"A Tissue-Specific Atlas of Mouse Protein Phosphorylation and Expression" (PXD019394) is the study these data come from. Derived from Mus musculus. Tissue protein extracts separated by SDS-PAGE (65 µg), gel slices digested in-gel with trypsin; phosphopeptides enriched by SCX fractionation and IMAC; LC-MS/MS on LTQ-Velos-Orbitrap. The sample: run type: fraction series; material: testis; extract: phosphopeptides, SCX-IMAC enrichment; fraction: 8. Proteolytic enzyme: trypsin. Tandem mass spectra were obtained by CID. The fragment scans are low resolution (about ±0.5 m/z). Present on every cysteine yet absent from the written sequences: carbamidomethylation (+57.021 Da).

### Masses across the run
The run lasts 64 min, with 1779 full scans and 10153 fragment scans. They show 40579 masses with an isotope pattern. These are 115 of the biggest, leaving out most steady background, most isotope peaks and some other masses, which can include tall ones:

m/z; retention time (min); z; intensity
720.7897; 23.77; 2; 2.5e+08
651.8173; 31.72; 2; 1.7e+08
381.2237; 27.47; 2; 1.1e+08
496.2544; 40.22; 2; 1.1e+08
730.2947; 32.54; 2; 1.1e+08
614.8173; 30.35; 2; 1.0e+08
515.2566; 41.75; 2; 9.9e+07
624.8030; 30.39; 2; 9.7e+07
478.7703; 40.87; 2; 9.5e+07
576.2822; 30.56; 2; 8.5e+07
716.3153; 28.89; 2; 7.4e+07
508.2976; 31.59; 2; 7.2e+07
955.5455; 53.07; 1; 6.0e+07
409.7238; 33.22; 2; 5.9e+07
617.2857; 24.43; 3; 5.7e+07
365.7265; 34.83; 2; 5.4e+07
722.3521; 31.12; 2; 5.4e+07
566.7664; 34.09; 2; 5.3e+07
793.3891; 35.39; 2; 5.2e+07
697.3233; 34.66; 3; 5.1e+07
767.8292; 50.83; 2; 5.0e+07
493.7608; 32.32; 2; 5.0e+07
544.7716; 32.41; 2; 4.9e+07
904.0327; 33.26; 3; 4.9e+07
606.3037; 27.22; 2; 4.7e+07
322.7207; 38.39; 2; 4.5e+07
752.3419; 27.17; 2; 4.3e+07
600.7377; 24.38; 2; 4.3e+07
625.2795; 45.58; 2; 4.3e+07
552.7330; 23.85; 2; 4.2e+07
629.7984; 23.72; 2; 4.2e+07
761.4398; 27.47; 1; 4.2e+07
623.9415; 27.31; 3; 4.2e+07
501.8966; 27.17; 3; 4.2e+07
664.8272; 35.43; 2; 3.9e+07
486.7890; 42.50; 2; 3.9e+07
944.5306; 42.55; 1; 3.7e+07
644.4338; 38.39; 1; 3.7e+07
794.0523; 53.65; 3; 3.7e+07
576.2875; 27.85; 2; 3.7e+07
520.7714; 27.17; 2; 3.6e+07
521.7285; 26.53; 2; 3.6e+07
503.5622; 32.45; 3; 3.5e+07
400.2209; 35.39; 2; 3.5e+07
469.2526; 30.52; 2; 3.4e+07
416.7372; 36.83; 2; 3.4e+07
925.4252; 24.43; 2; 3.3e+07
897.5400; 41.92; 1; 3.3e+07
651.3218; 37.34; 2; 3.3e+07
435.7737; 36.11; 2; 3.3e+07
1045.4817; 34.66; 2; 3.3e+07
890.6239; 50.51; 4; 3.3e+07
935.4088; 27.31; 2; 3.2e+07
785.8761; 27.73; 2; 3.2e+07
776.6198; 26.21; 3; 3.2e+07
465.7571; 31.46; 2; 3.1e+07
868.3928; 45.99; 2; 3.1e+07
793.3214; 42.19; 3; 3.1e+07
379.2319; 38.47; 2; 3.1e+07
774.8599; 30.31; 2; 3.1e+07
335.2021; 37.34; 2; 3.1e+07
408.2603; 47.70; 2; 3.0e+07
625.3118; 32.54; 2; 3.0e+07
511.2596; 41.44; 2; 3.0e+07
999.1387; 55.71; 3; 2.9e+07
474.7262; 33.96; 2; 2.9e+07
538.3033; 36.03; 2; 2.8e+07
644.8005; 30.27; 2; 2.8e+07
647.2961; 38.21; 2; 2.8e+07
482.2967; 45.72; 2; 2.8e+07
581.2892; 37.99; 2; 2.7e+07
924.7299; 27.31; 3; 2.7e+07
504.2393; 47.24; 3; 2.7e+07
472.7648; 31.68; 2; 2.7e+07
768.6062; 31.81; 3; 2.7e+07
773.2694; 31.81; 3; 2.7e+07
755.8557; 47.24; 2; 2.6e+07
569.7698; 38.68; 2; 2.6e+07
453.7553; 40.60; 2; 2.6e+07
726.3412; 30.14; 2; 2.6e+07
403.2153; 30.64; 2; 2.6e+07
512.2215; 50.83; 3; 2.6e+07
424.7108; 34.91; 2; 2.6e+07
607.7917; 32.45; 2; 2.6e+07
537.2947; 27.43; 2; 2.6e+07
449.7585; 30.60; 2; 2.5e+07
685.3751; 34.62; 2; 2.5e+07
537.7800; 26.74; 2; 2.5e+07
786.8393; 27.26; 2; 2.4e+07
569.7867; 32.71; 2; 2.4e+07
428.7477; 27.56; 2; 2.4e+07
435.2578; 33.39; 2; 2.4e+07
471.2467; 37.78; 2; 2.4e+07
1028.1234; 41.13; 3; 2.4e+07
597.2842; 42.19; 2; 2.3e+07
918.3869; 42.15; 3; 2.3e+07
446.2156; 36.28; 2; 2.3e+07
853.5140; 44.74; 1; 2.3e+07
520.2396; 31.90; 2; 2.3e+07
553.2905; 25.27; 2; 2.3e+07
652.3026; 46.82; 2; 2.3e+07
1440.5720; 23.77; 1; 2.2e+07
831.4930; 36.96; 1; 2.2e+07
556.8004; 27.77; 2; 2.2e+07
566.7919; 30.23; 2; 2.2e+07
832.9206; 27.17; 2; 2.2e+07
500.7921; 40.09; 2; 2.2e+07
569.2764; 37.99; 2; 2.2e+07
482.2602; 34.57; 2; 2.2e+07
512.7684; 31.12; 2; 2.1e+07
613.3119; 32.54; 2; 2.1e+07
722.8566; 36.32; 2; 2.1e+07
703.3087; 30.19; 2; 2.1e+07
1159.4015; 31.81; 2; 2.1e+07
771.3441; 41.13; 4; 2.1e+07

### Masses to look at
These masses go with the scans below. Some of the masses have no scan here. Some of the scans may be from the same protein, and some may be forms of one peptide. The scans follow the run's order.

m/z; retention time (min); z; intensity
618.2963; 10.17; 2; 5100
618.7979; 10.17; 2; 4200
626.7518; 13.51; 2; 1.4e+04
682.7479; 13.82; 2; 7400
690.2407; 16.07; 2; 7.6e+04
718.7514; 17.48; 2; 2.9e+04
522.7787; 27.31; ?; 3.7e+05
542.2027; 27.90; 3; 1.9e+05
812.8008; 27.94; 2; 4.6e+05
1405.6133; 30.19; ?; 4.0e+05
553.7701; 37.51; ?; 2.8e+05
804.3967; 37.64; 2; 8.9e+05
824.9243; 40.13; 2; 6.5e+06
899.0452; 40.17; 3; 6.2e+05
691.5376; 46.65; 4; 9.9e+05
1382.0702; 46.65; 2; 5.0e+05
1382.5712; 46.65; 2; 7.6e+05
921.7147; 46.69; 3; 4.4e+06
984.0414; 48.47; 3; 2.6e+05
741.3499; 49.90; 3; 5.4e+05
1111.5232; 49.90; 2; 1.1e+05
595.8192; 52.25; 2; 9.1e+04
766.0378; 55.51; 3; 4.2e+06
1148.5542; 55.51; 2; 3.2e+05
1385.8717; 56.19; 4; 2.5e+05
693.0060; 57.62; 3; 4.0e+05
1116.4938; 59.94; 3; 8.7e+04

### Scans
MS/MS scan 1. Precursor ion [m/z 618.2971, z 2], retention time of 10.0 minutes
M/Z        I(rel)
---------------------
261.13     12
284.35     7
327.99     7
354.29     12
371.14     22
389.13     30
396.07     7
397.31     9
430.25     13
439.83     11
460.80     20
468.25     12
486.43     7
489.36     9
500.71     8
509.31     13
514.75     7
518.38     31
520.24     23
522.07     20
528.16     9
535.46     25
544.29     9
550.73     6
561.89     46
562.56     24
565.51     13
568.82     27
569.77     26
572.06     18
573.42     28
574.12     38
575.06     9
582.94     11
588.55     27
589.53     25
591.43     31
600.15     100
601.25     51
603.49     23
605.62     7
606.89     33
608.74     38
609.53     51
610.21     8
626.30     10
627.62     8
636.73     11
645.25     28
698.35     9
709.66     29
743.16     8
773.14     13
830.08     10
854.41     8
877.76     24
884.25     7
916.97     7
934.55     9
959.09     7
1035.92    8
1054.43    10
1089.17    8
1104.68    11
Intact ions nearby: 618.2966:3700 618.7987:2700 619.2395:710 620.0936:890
Rank 1: (ac)-ASTGSQASDKNK
Match confidence: almost certain
Next best: none in contention
Protein: Protein FAM118B (Fam118b, Q8C569)
Peak identities: 609.53 [prec-H2O^2] | 561.89 [y11^2] | 574.12 [b6] | 518.38 [y10^2] | 591.43 [y5] | 389.13 [y3] | 645.25 [b7] | 371.14 [y3-H2O] | 261.13 [y2] | 934.55 [y9] | 575.06 [b6 isotope] | 486.43 [y4-H2O] | 396.07 [y7^2]

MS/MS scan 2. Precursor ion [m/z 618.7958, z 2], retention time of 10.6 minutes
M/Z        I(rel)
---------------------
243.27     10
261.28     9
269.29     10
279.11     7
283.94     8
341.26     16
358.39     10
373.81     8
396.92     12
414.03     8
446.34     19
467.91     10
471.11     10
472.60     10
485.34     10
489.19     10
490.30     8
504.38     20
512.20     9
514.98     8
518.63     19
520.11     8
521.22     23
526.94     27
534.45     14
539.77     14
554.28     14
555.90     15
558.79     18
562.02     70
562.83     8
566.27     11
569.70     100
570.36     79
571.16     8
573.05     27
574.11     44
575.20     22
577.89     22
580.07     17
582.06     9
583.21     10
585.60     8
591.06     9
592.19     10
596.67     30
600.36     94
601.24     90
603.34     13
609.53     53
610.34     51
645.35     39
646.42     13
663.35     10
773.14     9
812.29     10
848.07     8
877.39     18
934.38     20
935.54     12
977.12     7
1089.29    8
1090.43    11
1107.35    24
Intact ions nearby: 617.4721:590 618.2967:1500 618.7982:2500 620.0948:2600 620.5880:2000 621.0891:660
Against scan 1, the neutral mass is about 1.00 Da heavier. The peaks in common include scan 1's y2, y5, y9 and y11^2.
Rank 1: (carb)-ASTGSQASDKNK
Match confidence: more likely than not
Next best: none in contention
Protein: Protein FAM118B (Fam118b, Q8C569), if the peptide is right
Peak identities: 562.02 [y11^2] | 609.53 [prec-H2O^2] | 934.38 [y9] | 504.38 [y4] | 877.39 [y8] | 935.54 [y9 isotope] | 1090.43 [b11] | 467.91 [y9^2] | 591.06 [y5] | 261.28 [y2] | 848.07 [b9]

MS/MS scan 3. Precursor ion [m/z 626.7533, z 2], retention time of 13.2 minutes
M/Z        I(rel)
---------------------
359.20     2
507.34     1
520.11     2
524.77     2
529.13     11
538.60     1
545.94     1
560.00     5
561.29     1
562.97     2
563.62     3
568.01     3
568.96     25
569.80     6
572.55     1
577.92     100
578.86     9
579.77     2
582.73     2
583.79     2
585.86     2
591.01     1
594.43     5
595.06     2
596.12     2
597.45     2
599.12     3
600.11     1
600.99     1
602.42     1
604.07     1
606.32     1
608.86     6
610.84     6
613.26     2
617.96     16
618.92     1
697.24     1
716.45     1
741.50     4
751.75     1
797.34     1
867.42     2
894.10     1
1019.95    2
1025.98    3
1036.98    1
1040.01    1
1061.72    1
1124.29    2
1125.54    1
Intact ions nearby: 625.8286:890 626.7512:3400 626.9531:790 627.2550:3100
Rank 1: KSGS(ph)ISSS(ph)PSR
Match confidence: less likely
Next best: KS(ph)GSISSS(ph)PSR, less likely; KSGS(ph)ISS(ph)SPSR, less likely
Localization is not certain.
Protein: Delta(14)-sterol reductase LBR (Lbr, Q3U9G9), if the peptide is right
Peak identities (best match): 577.92 [prec-H3PO4^2] | 617.96 [prec-H2O^2] | 562.97 [y10^2] | 595.06 [y5-H2O] | 1124.29 [y10] | 613.26 [y5]

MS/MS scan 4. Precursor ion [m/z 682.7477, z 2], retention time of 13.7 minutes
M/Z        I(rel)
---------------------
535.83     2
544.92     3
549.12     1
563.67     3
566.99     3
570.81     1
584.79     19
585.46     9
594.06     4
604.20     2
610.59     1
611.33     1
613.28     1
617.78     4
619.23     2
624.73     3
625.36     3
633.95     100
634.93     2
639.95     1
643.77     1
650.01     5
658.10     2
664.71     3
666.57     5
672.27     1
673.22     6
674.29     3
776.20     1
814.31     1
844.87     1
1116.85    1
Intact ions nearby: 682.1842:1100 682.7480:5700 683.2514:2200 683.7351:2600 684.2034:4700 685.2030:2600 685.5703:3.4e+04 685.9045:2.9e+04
Rank 1: unidentified

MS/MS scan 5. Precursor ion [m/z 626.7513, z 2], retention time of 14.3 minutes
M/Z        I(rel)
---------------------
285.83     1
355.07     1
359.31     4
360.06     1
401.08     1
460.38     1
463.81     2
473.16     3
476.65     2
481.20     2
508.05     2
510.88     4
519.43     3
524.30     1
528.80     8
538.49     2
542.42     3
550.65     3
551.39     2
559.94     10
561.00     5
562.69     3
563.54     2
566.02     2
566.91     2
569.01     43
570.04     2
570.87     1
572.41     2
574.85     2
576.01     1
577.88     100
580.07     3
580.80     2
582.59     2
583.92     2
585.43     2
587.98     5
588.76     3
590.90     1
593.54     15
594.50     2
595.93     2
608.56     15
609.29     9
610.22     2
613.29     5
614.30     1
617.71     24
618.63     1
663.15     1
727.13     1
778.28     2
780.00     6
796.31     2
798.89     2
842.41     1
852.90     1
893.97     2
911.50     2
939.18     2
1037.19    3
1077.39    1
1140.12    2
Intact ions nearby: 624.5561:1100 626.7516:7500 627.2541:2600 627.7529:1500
Rank 1: KSGSIS(ph)SS(ph)PSR
Match confidence: more likely than not
Next best: KSGSISS(ph)S(ph)PSR, less likely
Localization is not certain.
Protein: Delta(14)-sterol reductase LBR (Lbr, Q3U9G9)
Peak identities (best match): 577.88 [prec-H3PO4^2] | 617.71 [prec-H2O^2] | 780.00 [y6] | 613.29 [y5] | 359.31 [y3] | 542.42 [b6-H3PO4] | 1037.19 [y9] | 562.69 [y10^2] | 473.16 [b5] | 939.18 [y9-H3PO4] | 796.31 [b8-H3PO4] | 614.30 [y5 isotope]

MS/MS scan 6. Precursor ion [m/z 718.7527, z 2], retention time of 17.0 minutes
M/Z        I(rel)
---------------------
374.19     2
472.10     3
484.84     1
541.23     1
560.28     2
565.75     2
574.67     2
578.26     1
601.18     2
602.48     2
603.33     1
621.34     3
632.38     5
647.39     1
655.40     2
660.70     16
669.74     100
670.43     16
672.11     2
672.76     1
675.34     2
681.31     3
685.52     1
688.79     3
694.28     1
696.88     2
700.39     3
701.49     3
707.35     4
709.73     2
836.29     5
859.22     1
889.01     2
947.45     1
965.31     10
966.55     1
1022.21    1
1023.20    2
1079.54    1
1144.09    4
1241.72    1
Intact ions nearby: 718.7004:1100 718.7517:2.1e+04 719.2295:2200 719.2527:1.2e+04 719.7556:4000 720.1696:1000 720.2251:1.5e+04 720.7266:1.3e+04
Rank 1: GHPSAGAEEEGGS(ph)DG
Match confidence: almost certain
Next best: none in contention
Protein: Eukaryotic translation initiation factor 3 subunit B (Eif3b, Q8JZQ9)
Peak identities: 669.74 [prec-H3PO4^2] | 965.31 [b10] | 836.29 [b9] | 707.35 [b8] | 472.10 [y5] | 374.19 [y5-H3PO4] | 574.67 [b13-H3PO4^2] | 709.73 [prec-H2O^2] | 601.18 [y6] | 560.28 [b7-H2O] | 578.26 [b7]

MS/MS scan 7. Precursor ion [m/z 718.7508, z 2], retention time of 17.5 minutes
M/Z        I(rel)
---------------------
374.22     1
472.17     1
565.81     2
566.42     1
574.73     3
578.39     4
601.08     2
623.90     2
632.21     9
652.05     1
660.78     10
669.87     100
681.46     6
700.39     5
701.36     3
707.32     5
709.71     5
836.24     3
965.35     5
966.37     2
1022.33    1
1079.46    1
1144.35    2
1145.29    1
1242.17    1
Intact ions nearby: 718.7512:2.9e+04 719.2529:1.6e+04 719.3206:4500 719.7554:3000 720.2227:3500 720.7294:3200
The same precursor as scan 6. Shared peaks include that scan's b7, b8, b9, b10 and y6.
Rank 1: GHPSAGAEEEGGS(ph)DG
Match confidence: almost certain
Next best: none in contention
Protein: Eukaryotic translation initiation factor 3 subunit B (Eif3b, Q8JZQ9)
Peak identities: 669.87 [prec-H3PO4^2] | 632.21 [y7-H3PO4] | 709.71 [prec-H2O^2] | 965.35 [b10] | 707.32 [b8] | 578.39 [b7] | 836.24 [b9] | 574.73 [b13-H3PO4^2] | 966.37 [b10 isotope] | 1144.35 [y13-H3PO4] | 601.08 [y6] | 374.22 [y5-H3PO4] | 1079.46 [b12] | 1022.33 [b11]

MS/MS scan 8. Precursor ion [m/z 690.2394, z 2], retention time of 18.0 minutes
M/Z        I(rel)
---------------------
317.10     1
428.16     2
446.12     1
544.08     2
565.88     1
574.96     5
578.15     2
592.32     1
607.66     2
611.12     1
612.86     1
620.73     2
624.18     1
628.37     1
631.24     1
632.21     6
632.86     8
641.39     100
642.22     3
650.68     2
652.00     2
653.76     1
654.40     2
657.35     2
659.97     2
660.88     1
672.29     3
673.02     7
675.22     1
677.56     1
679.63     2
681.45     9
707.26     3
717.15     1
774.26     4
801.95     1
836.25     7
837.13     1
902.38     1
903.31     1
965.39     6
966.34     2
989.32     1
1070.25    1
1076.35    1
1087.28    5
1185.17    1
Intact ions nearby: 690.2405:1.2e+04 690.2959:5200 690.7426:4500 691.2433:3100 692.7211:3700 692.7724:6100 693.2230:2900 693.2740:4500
Relative to scan 7, this peptide measures about 57.02 Da lighter. Shared peaks include scan 7's b7, b8, b9 and b10.
Rank 1: GHPSAGAEEEGGS(ph)D
Match confidence: almost certain
Next best: none in contention
Protein: Eukaryotic translation initiation factor 3 subunit B (Eif3b, Q8JZQ9)
Peak identities: 641.39 [prec-H3PO4^2] | 681.45 [prec-H2O^2] | 836.25 [b9] | 673.02 [y6] | 965.39 [b10] | 1087.28 [y12-H3PO4] | 707.26 [b8] | 578.15 [b7] | 966.34 [b10 isotope] | 837.13 [b9 isotope] | 446.12 [y5-H3PO4] | 903.31 [y10-H3PO4]

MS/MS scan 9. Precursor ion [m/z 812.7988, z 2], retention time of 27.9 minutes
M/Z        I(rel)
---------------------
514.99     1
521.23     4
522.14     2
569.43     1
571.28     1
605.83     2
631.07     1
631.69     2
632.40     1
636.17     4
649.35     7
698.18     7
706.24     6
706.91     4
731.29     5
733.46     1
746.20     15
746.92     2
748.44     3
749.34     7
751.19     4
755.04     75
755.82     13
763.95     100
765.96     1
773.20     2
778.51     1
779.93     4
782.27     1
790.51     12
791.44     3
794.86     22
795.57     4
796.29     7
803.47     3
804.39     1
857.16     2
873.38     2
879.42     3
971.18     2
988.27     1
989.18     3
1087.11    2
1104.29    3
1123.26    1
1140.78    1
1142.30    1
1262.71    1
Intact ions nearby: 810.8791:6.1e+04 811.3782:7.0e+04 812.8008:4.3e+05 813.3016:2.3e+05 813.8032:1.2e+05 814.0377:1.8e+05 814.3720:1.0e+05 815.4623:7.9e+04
Rank 1: DNSS(ph)FDKDDSQMR
Match confidence: highly likely
Next best: DNS(ph)SFDKDDSQMR, less likely
Localization is not certain.
Protein: R3H domain containing 1 (R3hdm1, E9Q9Q2)
Peak identities (best match): 763.95 [prec-H3PO4^2] | 755.04 [y12^2] | 746.20 [b6] | 649.35 [y11-H3PO4^2] | 698.18 [y11^2] | 706.24 [y12-H3PO4^2] | 521.23 [y4] | 751.19 [y6] | 636.17 [y5] | 1104.29 [b9] | 879.42 [y7] | 989.18 [b8] | 522.14 [y4 isotope]

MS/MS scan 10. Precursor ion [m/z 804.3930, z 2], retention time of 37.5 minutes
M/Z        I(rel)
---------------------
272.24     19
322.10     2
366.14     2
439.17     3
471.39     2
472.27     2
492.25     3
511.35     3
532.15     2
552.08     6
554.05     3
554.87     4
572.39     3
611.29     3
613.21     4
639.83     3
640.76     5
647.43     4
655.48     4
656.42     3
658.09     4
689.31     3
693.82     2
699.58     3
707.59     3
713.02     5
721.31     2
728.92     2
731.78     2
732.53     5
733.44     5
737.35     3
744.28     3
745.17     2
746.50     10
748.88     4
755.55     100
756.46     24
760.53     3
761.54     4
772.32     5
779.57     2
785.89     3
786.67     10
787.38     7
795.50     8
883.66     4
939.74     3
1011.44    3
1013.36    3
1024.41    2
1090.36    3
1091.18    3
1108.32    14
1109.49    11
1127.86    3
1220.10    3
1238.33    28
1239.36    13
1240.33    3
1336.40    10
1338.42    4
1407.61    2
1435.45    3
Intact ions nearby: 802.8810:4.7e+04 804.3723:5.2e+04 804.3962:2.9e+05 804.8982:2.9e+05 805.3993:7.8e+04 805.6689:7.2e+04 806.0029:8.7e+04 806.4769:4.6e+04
Rank 1: ISEGLPTPTKMT(ph)PR
Match confidence: more likely than not
Next best: ISEGLPT(ph)PTKMTPR, less likely
Localization is not certain.
Protein: Retinoblastoma-associated protein (Rb1, P13405)
Peak identities (best match): 755.55 [prec-H3PO4^2] | 272.24 [y2] | 1108.32 [y9] | 1109.49 [y9 isotope] | 1336.40 [b12] | 554.87 [y9^2] | 611.29 [y10^2] | 639.83 [y11^2] | 1011.44 [y8] | 1090.36 [y9-H2O] | 1024.41 [b10] | 1407.61 [y12]

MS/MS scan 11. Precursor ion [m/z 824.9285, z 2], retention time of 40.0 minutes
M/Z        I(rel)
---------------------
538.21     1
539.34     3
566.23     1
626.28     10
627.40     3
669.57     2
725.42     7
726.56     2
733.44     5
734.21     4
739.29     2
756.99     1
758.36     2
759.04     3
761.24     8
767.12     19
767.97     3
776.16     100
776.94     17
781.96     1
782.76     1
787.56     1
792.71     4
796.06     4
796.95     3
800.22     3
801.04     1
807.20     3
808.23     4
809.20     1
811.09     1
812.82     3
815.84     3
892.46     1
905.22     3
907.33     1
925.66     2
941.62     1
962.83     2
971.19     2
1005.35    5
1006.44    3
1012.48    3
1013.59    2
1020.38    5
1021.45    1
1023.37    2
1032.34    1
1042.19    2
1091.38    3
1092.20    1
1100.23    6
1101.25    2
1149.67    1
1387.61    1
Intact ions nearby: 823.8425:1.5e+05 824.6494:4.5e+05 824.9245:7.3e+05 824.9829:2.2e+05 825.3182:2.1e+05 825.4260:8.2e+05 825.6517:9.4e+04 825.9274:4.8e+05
Rank 1: LLRSS(ph)ADSLPGPISR
Match confidence: about even
Next best: LLRS(ph)SADSLPGPISR, about even
Localization is not certain.
Protein: Nuclear receptor coactivator 5 (Ncoa5, Q91W39)
Peak identities (best match): 776.16 [prec-H3PO4^2] | 626.28 [y6] | 725.42 [b7-H3PO4] | 1005.35 [b9-H2O] | 539.34 [b5-H3PO4] | 815.84 [prec-H2O^2] | 627.40 [y6 isotope] | 1012.48 [y10] | 726.56 [b7-H3PO4 isotope] | 1013.59 [y10 isotope]

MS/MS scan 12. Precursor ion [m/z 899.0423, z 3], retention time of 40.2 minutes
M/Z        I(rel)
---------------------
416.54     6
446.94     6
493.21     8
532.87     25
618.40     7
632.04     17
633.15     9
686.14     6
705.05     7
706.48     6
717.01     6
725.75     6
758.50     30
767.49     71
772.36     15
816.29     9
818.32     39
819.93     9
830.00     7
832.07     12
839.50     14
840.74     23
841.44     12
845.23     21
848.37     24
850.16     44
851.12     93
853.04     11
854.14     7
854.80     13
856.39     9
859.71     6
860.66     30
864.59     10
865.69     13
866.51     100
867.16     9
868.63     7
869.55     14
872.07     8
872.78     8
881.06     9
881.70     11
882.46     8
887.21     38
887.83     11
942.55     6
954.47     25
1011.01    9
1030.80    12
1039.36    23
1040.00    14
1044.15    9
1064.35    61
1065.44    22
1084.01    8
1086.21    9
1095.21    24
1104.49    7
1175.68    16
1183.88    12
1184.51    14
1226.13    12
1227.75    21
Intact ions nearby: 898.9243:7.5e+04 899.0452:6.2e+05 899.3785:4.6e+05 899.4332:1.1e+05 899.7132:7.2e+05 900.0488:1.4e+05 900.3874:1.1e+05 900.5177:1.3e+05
Rank 1: SGPSCEGNLGGDRYT(ph)PNFNVSSSGR
Match confidence: almost certain
Next best: none in contention
Protein: RNA-binding motif protein, Y chromosome, family 9 (Rbmyf9, Q60990) (or a close relative)
Peak identities: 866.51 [prec-H3PO4^3] | 851.12 [y23^3] | 767.49 [b15-H3PO4^2] | 1064.35 [y10] | 532.87 [y10^2] | 848.37 [y16-H3PO4^2] | 1039.36 [y19^2] | 840.74 [y14^2] | 1065.44 [y10 isotope] | 1227.75 [y22^2] | 1183.88 [y21^2 or b23-H3PO4^2] | 819.93 [y15-H3PO4^2] | 1011.01 [y18^2] | 816.29 [b15^2 or b16-H3PO4^2] | 493.21 [y5] | 872.78 [b17-H3PO4^2] | 618.40 [b6] | 705.05 [y12^2] | 725.75 [b14^2] | 717.01 [b14-H2O^2] | 706.48 [y7]

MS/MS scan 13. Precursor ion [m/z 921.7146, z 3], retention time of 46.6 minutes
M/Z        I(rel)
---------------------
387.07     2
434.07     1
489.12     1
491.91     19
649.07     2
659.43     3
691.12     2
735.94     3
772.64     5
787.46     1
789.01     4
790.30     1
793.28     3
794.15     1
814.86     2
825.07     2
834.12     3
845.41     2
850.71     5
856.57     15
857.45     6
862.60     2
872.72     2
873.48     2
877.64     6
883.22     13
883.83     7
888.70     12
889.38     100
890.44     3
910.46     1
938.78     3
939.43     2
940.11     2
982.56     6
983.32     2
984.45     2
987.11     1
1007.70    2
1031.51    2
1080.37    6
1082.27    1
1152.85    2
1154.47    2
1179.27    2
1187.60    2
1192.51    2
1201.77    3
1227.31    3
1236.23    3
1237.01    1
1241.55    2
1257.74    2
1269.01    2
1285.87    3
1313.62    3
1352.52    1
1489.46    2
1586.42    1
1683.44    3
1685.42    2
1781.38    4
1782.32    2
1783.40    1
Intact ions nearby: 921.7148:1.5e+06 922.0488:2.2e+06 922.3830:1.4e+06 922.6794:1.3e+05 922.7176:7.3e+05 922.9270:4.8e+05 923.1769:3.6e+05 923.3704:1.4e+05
Rank 1: HGS(ph)GADS(ph)DYENTQSGDPLLGLEGKR
Match confidence: highly likely
Next best: none in contention
Protein: ARF GTPase-activating protein GIT1 (Git1, Q68FF6)
Peak identities: 889.38 [prec-H3PO4^3] | 491.91 [y9^2] | 883.22 [b16-NH3^2] | 1080.37 [y19^2] | 982.56 [y9] | 772.64 [y7] | 1781.38 [b16] | 1236.23 [y23-H3PO4^2] | 834.12 [b15^2] | 735.94 [y14^2] | 1201.77 [y22^2] | 659.43 [y6] | 793.28 [y15^2] | 1313.62 [y24^2] | 1782.32 [b16 isotope] | 940.11 [b17^2]

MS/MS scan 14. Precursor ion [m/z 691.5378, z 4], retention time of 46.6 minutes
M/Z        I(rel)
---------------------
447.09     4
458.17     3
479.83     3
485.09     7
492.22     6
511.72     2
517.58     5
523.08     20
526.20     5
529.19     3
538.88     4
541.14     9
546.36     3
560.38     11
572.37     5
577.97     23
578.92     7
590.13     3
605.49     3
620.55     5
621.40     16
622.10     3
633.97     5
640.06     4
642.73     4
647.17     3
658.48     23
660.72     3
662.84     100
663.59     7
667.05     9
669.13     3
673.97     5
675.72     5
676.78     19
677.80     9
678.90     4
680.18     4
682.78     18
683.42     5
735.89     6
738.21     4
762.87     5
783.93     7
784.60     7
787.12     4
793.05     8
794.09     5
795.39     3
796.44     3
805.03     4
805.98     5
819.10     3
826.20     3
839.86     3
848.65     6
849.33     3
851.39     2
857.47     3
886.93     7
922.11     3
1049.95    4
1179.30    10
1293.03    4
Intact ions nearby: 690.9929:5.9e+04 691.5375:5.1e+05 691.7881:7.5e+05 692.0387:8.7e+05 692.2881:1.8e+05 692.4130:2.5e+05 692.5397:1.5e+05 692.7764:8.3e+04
Rank 1: HGS(ph)GADS(ph)DYENTQSGDPLLGLEGKR
Match confidence: highly likely
Next best: none in contention
Protein: ARF GTPase-activating protein GIT1 (Git1, Q68FF6)
Peak identities: 577.97 [y11^2] | 523.08 [y15-H2O^3] | 676.78 [y13-H2O^2 or y13-NH3^2] | 621.40 [y12^2] | 1179.30 [b10] | 667.05 [prec-H3PO4^4] | 541.14 [b10-H3PO4^2] | 793.05 [y15^2] | 735.89 [y14^2]

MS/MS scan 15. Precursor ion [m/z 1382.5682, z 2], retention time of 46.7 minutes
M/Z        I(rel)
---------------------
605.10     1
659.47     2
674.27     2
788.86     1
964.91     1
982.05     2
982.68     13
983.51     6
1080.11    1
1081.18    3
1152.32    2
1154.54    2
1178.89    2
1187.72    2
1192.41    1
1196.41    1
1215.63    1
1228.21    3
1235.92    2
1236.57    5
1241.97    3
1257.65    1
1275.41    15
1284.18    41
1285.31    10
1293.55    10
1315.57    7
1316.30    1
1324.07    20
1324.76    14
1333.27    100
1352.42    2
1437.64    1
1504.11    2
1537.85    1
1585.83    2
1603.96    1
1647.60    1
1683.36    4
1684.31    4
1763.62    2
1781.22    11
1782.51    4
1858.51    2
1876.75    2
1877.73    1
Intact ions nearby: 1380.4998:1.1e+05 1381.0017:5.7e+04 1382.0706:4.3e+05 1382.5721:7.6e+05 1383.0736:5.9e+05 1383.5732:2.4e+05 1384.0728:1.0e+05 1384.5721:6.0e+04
Rank 1: HGS(ph)GADS(ph)DYENTQSGDPLLGLEGKR via the M+1 peak
Match confidence: more likely than not
Next best: HGS(ph)GADS(ph)DYEN(deam)TQSGDPLLGLEGKR, less likely
The extra dalton could be deamidation or an isotope peak.
Protein: ARF GTPase-activating protein GIT1 (Git1, Q68FF6)
Peak identities (best match): 1333.27 [prec-H3PO4^2] | 1275.41 [b11-H2O] | 982.68 [y9] | 1293.55 [b11] | 983.51 [y9 isotope] | 1241.97 [y12] | 1081.18 [b10-H3PO4] | 1763.62 [b16-H2O] | 659.47 [y6] | 674.27 [b7-H3PO4]

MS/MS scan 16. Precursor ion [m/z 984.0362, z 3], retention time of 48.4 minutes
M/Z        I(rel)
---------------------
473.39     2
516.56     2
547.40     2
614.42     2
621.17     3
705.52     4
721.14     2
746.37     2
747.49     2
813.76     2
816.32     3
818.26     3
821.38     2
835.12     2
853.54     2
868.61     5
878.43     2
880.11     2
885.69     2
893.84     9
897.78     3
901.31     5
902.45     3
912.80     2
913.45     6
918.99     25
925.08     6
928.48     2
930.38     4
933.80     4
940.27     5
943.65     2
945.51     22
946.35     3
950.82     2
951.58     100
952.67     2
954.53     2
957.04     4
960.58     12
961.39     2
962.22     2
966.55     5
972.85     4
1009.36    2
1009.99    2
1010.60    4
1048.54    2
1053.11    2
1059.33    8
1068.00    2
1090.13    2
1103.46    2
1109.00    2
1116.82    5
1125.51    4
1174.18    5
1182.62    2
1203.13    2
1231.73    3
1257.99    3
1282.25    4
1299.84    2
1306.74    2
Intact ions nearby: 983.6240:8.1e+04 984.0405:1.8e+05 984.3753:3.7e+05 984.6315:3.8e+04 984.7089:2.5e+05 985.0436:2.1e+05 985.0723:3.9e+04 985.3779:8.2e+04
Rank 1: SS(ph)M(ox)SDDDVDS(ph)EDELKMMIAKEENR
Match confidence: about even
Next best: S(ph)SM(ox)SDDDVDS(ph)EDELKMMIAKEENR, less likely; SSM(ox)S(ph)DDDVDS(ph)EDELKMMIAKEENR, less likely
Localization is not certain.
Protein: Nucleolar protein 8 (Nol8, Q3UHX0)
Peak identities (best match): 951.58 [prec-H3PO4^3] | 960.58 [y16-H3PO4^2] | 868.61 [y14^2] | 1174.18 [y19^2] | 621.17 [b6-H3PO4] | 1299.84 [y22-H3PO4^2]

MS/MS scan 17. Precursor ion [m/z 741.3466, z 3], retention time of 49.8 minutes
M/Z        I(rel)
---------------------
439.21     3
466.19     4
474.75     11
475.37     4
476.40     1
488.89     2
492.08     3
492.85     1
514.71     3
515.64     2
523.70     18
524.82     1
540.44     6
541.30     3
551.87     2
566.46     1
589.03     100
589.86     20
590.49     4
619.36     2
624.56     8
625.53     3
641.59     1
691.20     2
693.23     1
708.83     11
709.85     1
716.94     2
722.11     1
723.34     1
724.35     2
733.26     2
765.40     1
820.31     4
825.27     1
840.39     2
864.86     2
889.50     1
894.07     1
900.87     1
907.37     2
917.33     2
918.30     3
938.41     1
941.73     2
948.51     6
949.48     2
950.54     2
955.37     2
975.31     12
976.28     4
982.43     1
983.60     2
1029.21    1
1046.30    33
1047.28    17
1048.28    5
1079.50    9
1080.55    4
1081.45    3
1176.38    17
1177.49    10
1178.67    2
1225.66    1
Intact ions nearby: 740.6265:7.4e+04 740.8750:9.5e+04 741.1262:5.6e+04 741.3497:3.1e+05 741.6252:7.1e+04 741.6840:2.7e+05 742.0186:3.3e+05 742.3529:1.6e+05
Rank 1: KQGPDS(ph)PGQAPPPPFLMSYK
Match confidence: almost certain
Next best: none in contention
Protein: Lysine-specific demethylase 5A (Kdm5a, Q3UXZ9)
Peak identities: 589.03 [y10^2] | 1046.30 [b10] | 523.70 [b10^2] | 1176.38 [y10] | 1047.28 [b10 isotope] | 975.31 [b9] | 474.75 [b10-H3PO4^2] | 1177.49 [y10 isotope] | 1079.50 [y9] | 624.56 [y11^2] | 540.44 [y9^2] | 976.28 [b9 isotope] | 1080.55 [y9 isotope] | 514.71 [b10-H2O^2] | 439.21 [b9-H3PO4^2] | 983.60 [y18^2] | 716.94 [y13^2]

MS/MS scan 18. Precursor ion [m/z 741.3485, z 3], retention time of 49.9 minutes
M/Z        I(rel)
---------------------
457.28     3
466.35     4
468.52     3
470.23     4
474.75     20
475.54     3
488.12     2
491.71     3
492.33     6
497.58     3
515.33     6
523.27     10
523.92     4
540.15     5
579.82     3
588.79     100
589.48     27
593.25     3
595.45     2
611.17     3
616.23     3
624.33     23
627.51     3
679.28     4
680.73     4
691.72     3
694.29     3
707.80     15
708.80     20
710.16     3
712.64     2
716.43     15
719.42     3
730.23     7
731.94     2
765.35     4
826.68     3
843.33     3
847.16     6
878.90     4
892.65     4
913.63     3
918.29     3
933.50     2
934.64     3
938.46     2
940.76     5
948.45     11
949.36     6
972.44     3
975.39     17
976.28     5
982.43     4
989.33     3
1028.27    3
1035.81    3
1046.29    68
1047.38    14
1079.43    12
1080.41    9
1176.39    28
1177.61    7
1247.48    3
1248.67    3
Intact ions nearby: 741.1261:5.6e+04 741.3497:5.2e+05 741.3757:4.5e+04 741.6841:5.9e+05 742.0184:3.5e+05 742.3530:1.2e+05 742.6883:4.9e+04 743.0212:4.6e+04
The same precursor as scan 17 and at about the same time. The peaks in common include that scan's b9, b10, y9, y10, y10^2 and y11^2.
Rank 1: KQGPDS(ph)PGQAPPPPFLMSYK
Match confidence: almost certain
Next best: none in contention
Protein: Lysine-specific demethylase 5A (Kdm5a, Q3UXZ9)
Peak identities: 588.79 [y10^2] | 1046.29 [b10] | 1176.39 [y10] | 624.33 [y11^2] | 474.75 [b10-H3PO4^2] | 975.39 [b9] | 707.80 [y13-H2O^2] | 1079.43 [y9] | 523.27 [b11-H3PO4^2] | 1080.41 [y9 isotope] | 847.16 [b8] | 976.28 [b9 isotope] | 982.43 [y8] | 765.35 [y14^2] | 1247.48 [y11] | 989.33 [b19-H3PO4^2]

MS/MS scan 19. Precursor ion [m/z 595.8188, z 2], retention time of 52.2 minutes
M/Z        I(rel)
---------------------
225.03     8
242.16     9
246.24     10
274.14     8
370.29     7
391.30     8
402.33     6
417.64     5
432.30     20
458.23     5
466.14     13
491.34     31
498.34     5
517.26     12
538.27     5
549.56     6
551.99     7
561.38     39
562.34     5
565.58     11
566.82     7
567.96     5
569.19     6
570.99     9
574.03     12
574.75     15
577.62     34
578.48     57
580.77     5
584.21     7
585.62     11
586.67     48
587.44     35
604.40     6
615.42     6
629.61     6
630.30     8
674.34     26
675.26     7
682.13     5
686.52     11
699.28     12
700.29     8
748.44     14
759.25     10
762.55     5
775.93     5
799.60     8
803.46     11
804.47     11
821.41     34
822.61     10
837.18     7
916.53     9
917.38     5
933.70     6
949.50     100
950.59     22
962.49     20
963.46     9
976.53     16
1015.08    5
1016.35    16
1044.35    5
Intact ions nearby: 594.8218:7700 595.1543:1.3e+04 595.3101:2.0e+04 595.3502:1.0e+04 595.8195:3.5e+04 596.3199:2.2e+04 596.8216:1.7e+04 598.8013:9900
Rank 1: LQQFLEWAR
Match confidence: almost certain
Next best: none in contention
Protein: Ras-associating and dilute domain-containing protein (Radil, Q69Z89)
Peak identities: 949.50 [y7] | 586.67 [prec-H2O^2] | 561.38 [y4] | 821.41 [y6] | 674.34 [y5] | 950.59 [y7 isotope] | 432.30 [y3] | 517.26 [b4] | 804.47 [y6-NH3] | 803.46 [y6-H2O] | 246.24 [y2] | 759.25 [b6] | 822.61 [y6 isotope] | 242.16 [b2] | 630.30 [b5] | 225.03 [b2-NH3] | 370.29 [b3] | 675.26 [y5 isotope] | 562.34 [y4 isotope]

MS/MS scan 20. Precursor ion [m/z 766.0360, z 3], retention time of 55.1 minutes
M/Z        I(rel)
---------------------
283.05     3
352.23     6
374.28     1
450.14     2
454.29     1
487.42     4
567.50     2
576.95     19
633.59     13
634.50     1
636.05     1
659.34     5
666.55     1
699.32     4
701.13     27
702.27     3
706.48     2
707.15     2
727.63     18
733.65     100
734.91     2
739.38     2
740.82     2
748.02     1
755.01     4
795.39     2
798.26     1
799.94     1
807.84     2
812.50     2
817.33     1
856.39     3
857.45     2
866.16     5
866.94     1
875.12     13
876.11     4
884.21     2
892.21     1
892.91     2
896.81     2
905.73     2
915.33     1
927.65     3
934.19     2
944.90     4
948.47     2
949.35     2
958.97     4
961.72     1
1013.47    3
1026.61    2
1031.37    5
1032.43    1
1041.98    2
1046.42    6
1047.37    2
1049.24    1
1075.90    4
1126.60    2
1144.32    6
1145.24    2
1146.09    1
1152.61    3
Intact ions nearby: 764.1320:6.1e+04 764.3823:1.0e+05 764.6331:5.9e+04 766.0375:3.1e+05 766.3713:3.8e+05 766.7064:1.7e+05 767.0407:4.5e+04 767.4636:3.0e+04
Rank 1: RGS(ph)S(ph)PGSLEIPKDLPDILNK
Match confidence: highly likely
Next best: none in contention
Protein: Ral GTPase-activating protein subunit alpha-1 (Ralgapa1, Q6GYP7)
Peak identities: 733.65 [prec-H3PO4^3] | 576.95 [y10^2] | 633.59 [y11^2] | 875.12 [y16^2] | 1046.42 [b10-H3PO4] | 1144.32 [b10] | 1031.37 [b9] | 699.32 [y6] | 487.42 [y4] | 927.65 [y8] | 1152.61 [y10] | 283.05 [b3-H3PO4] | 856.39 [b16-H3PO4^2] | 795.39 [y7-NH3] | 1047.37 [b10-H3PO4 isotope] | 812.50 [y7] | 450.14 [b4-H3PO4] | 1145.24 [b10 isotope] | 1032.43 [b9 isotope]

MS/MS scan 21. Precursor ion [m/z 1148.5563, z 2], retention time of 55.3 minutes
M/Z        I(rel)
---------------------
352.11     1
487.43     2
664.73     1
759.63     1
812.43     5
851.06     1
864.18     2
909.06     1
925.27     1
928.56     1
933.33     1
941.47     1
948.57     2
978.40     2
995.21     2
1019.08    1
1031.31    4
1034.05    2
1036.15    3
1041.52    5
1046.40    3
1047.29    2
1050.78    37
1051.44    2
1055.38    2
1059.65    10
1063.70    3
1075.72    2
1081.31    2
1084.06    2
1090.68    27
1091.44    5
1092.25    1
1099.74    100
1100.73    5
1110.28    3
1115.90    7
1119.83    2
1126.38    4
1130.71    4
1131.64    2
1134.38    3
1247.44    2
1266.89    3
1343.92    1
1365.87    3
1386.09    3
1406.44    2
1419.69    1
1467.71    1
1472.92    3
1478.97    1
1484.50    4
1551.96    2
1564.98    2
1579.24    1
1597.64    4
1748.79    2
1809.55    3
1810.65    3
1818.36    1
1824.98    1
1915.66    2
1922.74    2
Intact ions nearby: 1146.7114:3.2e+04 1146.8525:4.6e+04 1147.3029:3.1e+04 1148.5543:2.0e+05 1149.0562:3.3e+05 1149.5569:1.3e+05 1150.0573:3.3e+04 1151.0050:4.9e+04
Rank 1: RGS(ph)S(ph)PGSLEIPKDLPDILNK
Match confidence: more likely than not
Next best: RGSS(ph)PGS(ph)LEIPKDLPDILNK, less likely; RGS(ph)SPGS(ph)LEIPKDLPDILNK, less likely
Localization is not certain.
Protein: Ral GTPase-activating protein subunit alpha-1 (Ralgapa1, Q6GYP7)
Peak identities (best match): 1099.74 [prec-H3PO4^2] | 812.43 [y7] | 1597.64 [b14] | 1126.38 [b10-H2O] | 1484.50 [b13] | 1031.31 [b9] | 1046.40 [b10-H3PO4] | 1748.79 [y16] | 1047.29 [b10-H3PO4 isotope] | 933.33 [b9-H3PO4]

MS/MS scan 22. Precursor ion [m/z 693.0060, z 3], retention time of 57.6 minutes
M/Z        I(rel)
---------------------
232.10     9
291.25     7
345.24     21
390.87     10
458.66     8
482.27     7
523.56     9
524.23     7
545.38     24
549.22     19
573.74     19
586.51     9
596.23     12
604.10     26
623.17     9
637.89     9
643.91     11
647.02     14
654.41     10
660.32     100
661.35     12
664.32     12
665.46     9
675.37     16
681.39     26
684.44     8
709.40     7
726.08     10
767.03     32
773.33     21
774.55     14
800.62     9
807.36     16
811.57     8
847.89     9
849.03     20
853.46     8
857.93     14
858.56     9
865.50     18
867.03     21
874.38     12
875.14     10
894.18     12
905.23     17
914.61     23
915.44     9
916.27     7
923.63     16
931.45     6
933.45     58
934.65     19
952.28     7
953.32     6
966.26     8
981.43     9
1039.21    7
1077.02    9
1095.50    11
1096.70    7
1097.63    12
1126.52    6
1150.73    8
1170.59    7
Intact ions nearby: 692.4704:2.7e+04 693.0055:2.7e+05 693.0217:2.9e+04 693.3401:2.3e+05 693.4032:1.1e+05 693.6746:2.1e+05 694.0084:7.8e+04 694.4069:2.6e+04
Rank 1: SKS(ph)PTLLSSYCIDSILGR
Match confidence: more likely than not
Next best: S(ph)KSPTLLSSYCIDSILGR, less likely; SKSPT(ph)LLSSYCIDSILGR, less likely
Localization is not certain.
Protein: Homeobox protein ARX (Arx, O35085)
Peak identities (best match): 933.45 [y8] | 767.03 [b13^2] | 604.10 [b11-H3PO4^2] | 545.38 [y5] | 914.61 [b16-H2O^2] | 867.03 [b15^2] | 345.24 [y3] | 773.33 [y7] | 549.22 [y9^2] | 807.36 [b7] | 923.63 [b16^2] | 857.93 [b15-H2O^2] | 874.38 [b16-H3PO4^2] | 596.23 [b6-H3PO4] | 643.91 [b11-H2O^2] | 847.89 [y15^2] | 232.10 [y2] | 981.43 [b9] | 291.25 [b5^2] | 952.28 [b17^2] | 524.23 [b10-H3PO4^2] | 482.27 [b9-H2O^2] | 1126.52 [b10-H2O] | 931.45 [y16^2]

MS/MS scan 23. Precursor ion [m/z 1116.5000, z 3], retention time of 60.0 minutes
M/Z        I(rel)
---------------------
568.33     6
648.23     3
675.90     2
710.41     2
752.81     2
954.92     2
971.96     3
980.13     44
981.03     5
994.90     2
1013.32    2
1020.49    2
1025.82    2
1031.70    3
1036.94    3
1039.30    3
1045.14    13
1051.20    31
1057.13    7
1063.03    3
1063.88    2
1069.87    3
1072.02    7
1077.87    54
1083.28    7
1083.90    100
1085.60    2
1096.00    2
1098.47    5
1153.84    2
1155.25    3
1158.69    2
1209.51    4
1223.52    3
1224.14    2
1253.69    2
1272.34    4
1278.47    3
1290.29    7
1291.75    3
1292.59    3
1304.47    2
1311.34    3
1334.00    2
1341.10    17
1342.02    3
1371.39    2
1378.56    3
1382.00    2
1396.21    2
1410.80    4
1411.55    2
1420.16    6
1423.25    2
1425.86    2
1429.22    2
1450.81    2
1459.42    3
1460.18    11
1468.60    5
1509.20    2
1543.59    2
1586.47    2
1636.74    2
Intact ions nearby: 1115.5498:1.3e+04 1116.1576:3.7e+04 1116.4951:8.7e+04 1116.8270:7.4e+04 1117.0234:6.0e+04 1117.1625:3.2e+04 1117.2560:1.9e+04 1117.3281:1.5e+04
Rank 1: SRS(ph)PGTPAGEGSGS(ph)PPKWQIGEQEFEALMR via the M+1 peak
Match confidence: about even
Next best: S(ph)RSPGTPAGEGSGS(ph)PPKWQIGEQEFEALMR via the M+1 peak, less likely; SRSPGT(ph)PAGEGSGS(ph)PPKWQIGEQEFEALMR via the M+1 peak, less likely; SRS(ph)PGTPAGEGS(ph)GSPPKWQIGEQEFEALMR via the M+1 peak, less likely
Localization is not certain.
Protein: Alpha-adducin (Add1, Q9QYC0), if the peptide is right
Peak identities (best match): 1083.90 [prec-H3PO4^3] | 980.13 [y16^2] | 1341.10 [y24^2] | 568.33 [b6-H3PO4] | 1209.51 [y10] | 1636.74 [y13] | 1429.22 [b26^2]

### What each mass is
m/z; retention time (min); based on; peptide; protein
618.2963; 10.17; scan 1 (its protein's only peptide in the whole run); (ac)-ASTGSQASDKNK; Fam118b (rests on one peptide)
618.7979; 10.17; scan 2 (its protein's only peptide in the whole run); (carb)-ASTGSQASDKNK (uncertain); Fam118b, if the peptide is right (rests on one peptide)
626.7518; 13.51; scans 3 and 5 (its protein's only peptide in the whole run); KSGSIS(ph)SS(ph)PSR (site uncertain); Lbr (rests on one peptide)
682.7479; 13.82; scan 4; not assigned; -
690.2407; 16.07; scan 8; GHPSAGAEEEGGS(ph)D; Eif3b
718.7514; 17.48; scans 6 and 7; GHPSAGAEEEGGS(ph)DG; Eif3b
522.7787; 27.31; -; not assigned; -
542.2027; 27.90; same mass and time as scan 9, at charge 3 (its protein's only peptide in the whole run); DNSS(ph)FDKDDSQMR (site uncertain); R3hdm1 (rests on one peptide)
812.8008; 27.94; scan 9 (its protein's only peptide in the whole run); DNSS(ph)FDKDDSQMR (site uncertain); R3hdm1 (rests on one peptide)
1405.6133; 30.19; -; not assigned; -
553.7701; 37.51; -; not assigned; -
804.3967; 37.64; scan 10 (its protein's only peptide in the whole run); ISEGLPTPTKMT(ph)PR (site uncertain); Rb1 (rests on one peptide)
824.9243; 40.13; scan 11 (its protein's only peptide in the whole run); LLRSS(ph)ADSLPGPISR (site uncertain); Ncoa5 (rests on one peptide)
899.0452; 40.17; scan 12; SGPSCEGNLGGDRYT(ph)PNFNVSSSGR; Rbmyf9 (or a close relative)
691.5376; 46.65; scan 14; HGS(ph)GADS(ph)DYENTQSGDPLLGLEGKR; Git1
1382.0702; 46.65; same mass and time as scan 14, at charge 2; HGS(ph)GADS(ph)DYENTQSGDPLLGLEGKR; Git1
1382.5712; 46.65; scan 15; HGS(ph)GADS(ph)DYENTQSGDPLLGLEGKR via the M+1 peak (uncertain); Git1
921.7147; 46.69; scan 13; HGS(ph)GADS(ph)DYENTQSGDPLLGLEGKR; Git1
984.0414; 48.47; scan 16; SS(ph)M(ox)SDDDVDS(ph)EDELKMMIAKEENR (site uncertain); Nol8
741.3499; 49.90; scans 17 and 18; KQGPDS(ph)PGQAPPPPFLMSYK; Kdm5a
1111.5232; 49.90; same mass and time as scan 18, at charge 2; KQGPDS(ph)PGQAPPPPFLMSYK; Kdm5a
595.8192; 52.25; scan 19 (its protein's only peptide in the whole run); LQQFLEWAR; Radil (rests on one peptide)
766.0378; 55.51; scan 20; RGS(ph)S(ph)PGSLEIPKDLPDILNK; Ralgapa1
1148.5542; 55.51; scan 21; RGS(ph)S(ph)PGSLEIPKDLPDILNK (site uncertain); Ralgapa1
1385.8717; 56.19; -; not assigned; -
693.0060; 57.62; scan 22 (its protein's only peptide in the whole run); SKS(ph)PTLLSSYCIDSILGR (site uncertain); Arx (rests on one peptide)
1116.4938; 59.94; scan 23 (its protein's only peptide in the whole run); SRS(ph)PGTPAGEGSGS(ph)PPKWQIGEQEFEALMR via the M+1 peak (only a guess); Add1, if the peptide is right (rests on one peptide)

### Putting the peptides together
- Scans 6, 7 and 8: 2 peptides of Eukaryotic translation initiation factor 3 subunit B (Eif3b, Q8JZQ9). These scans cover residues 108-122 of its 803 residues.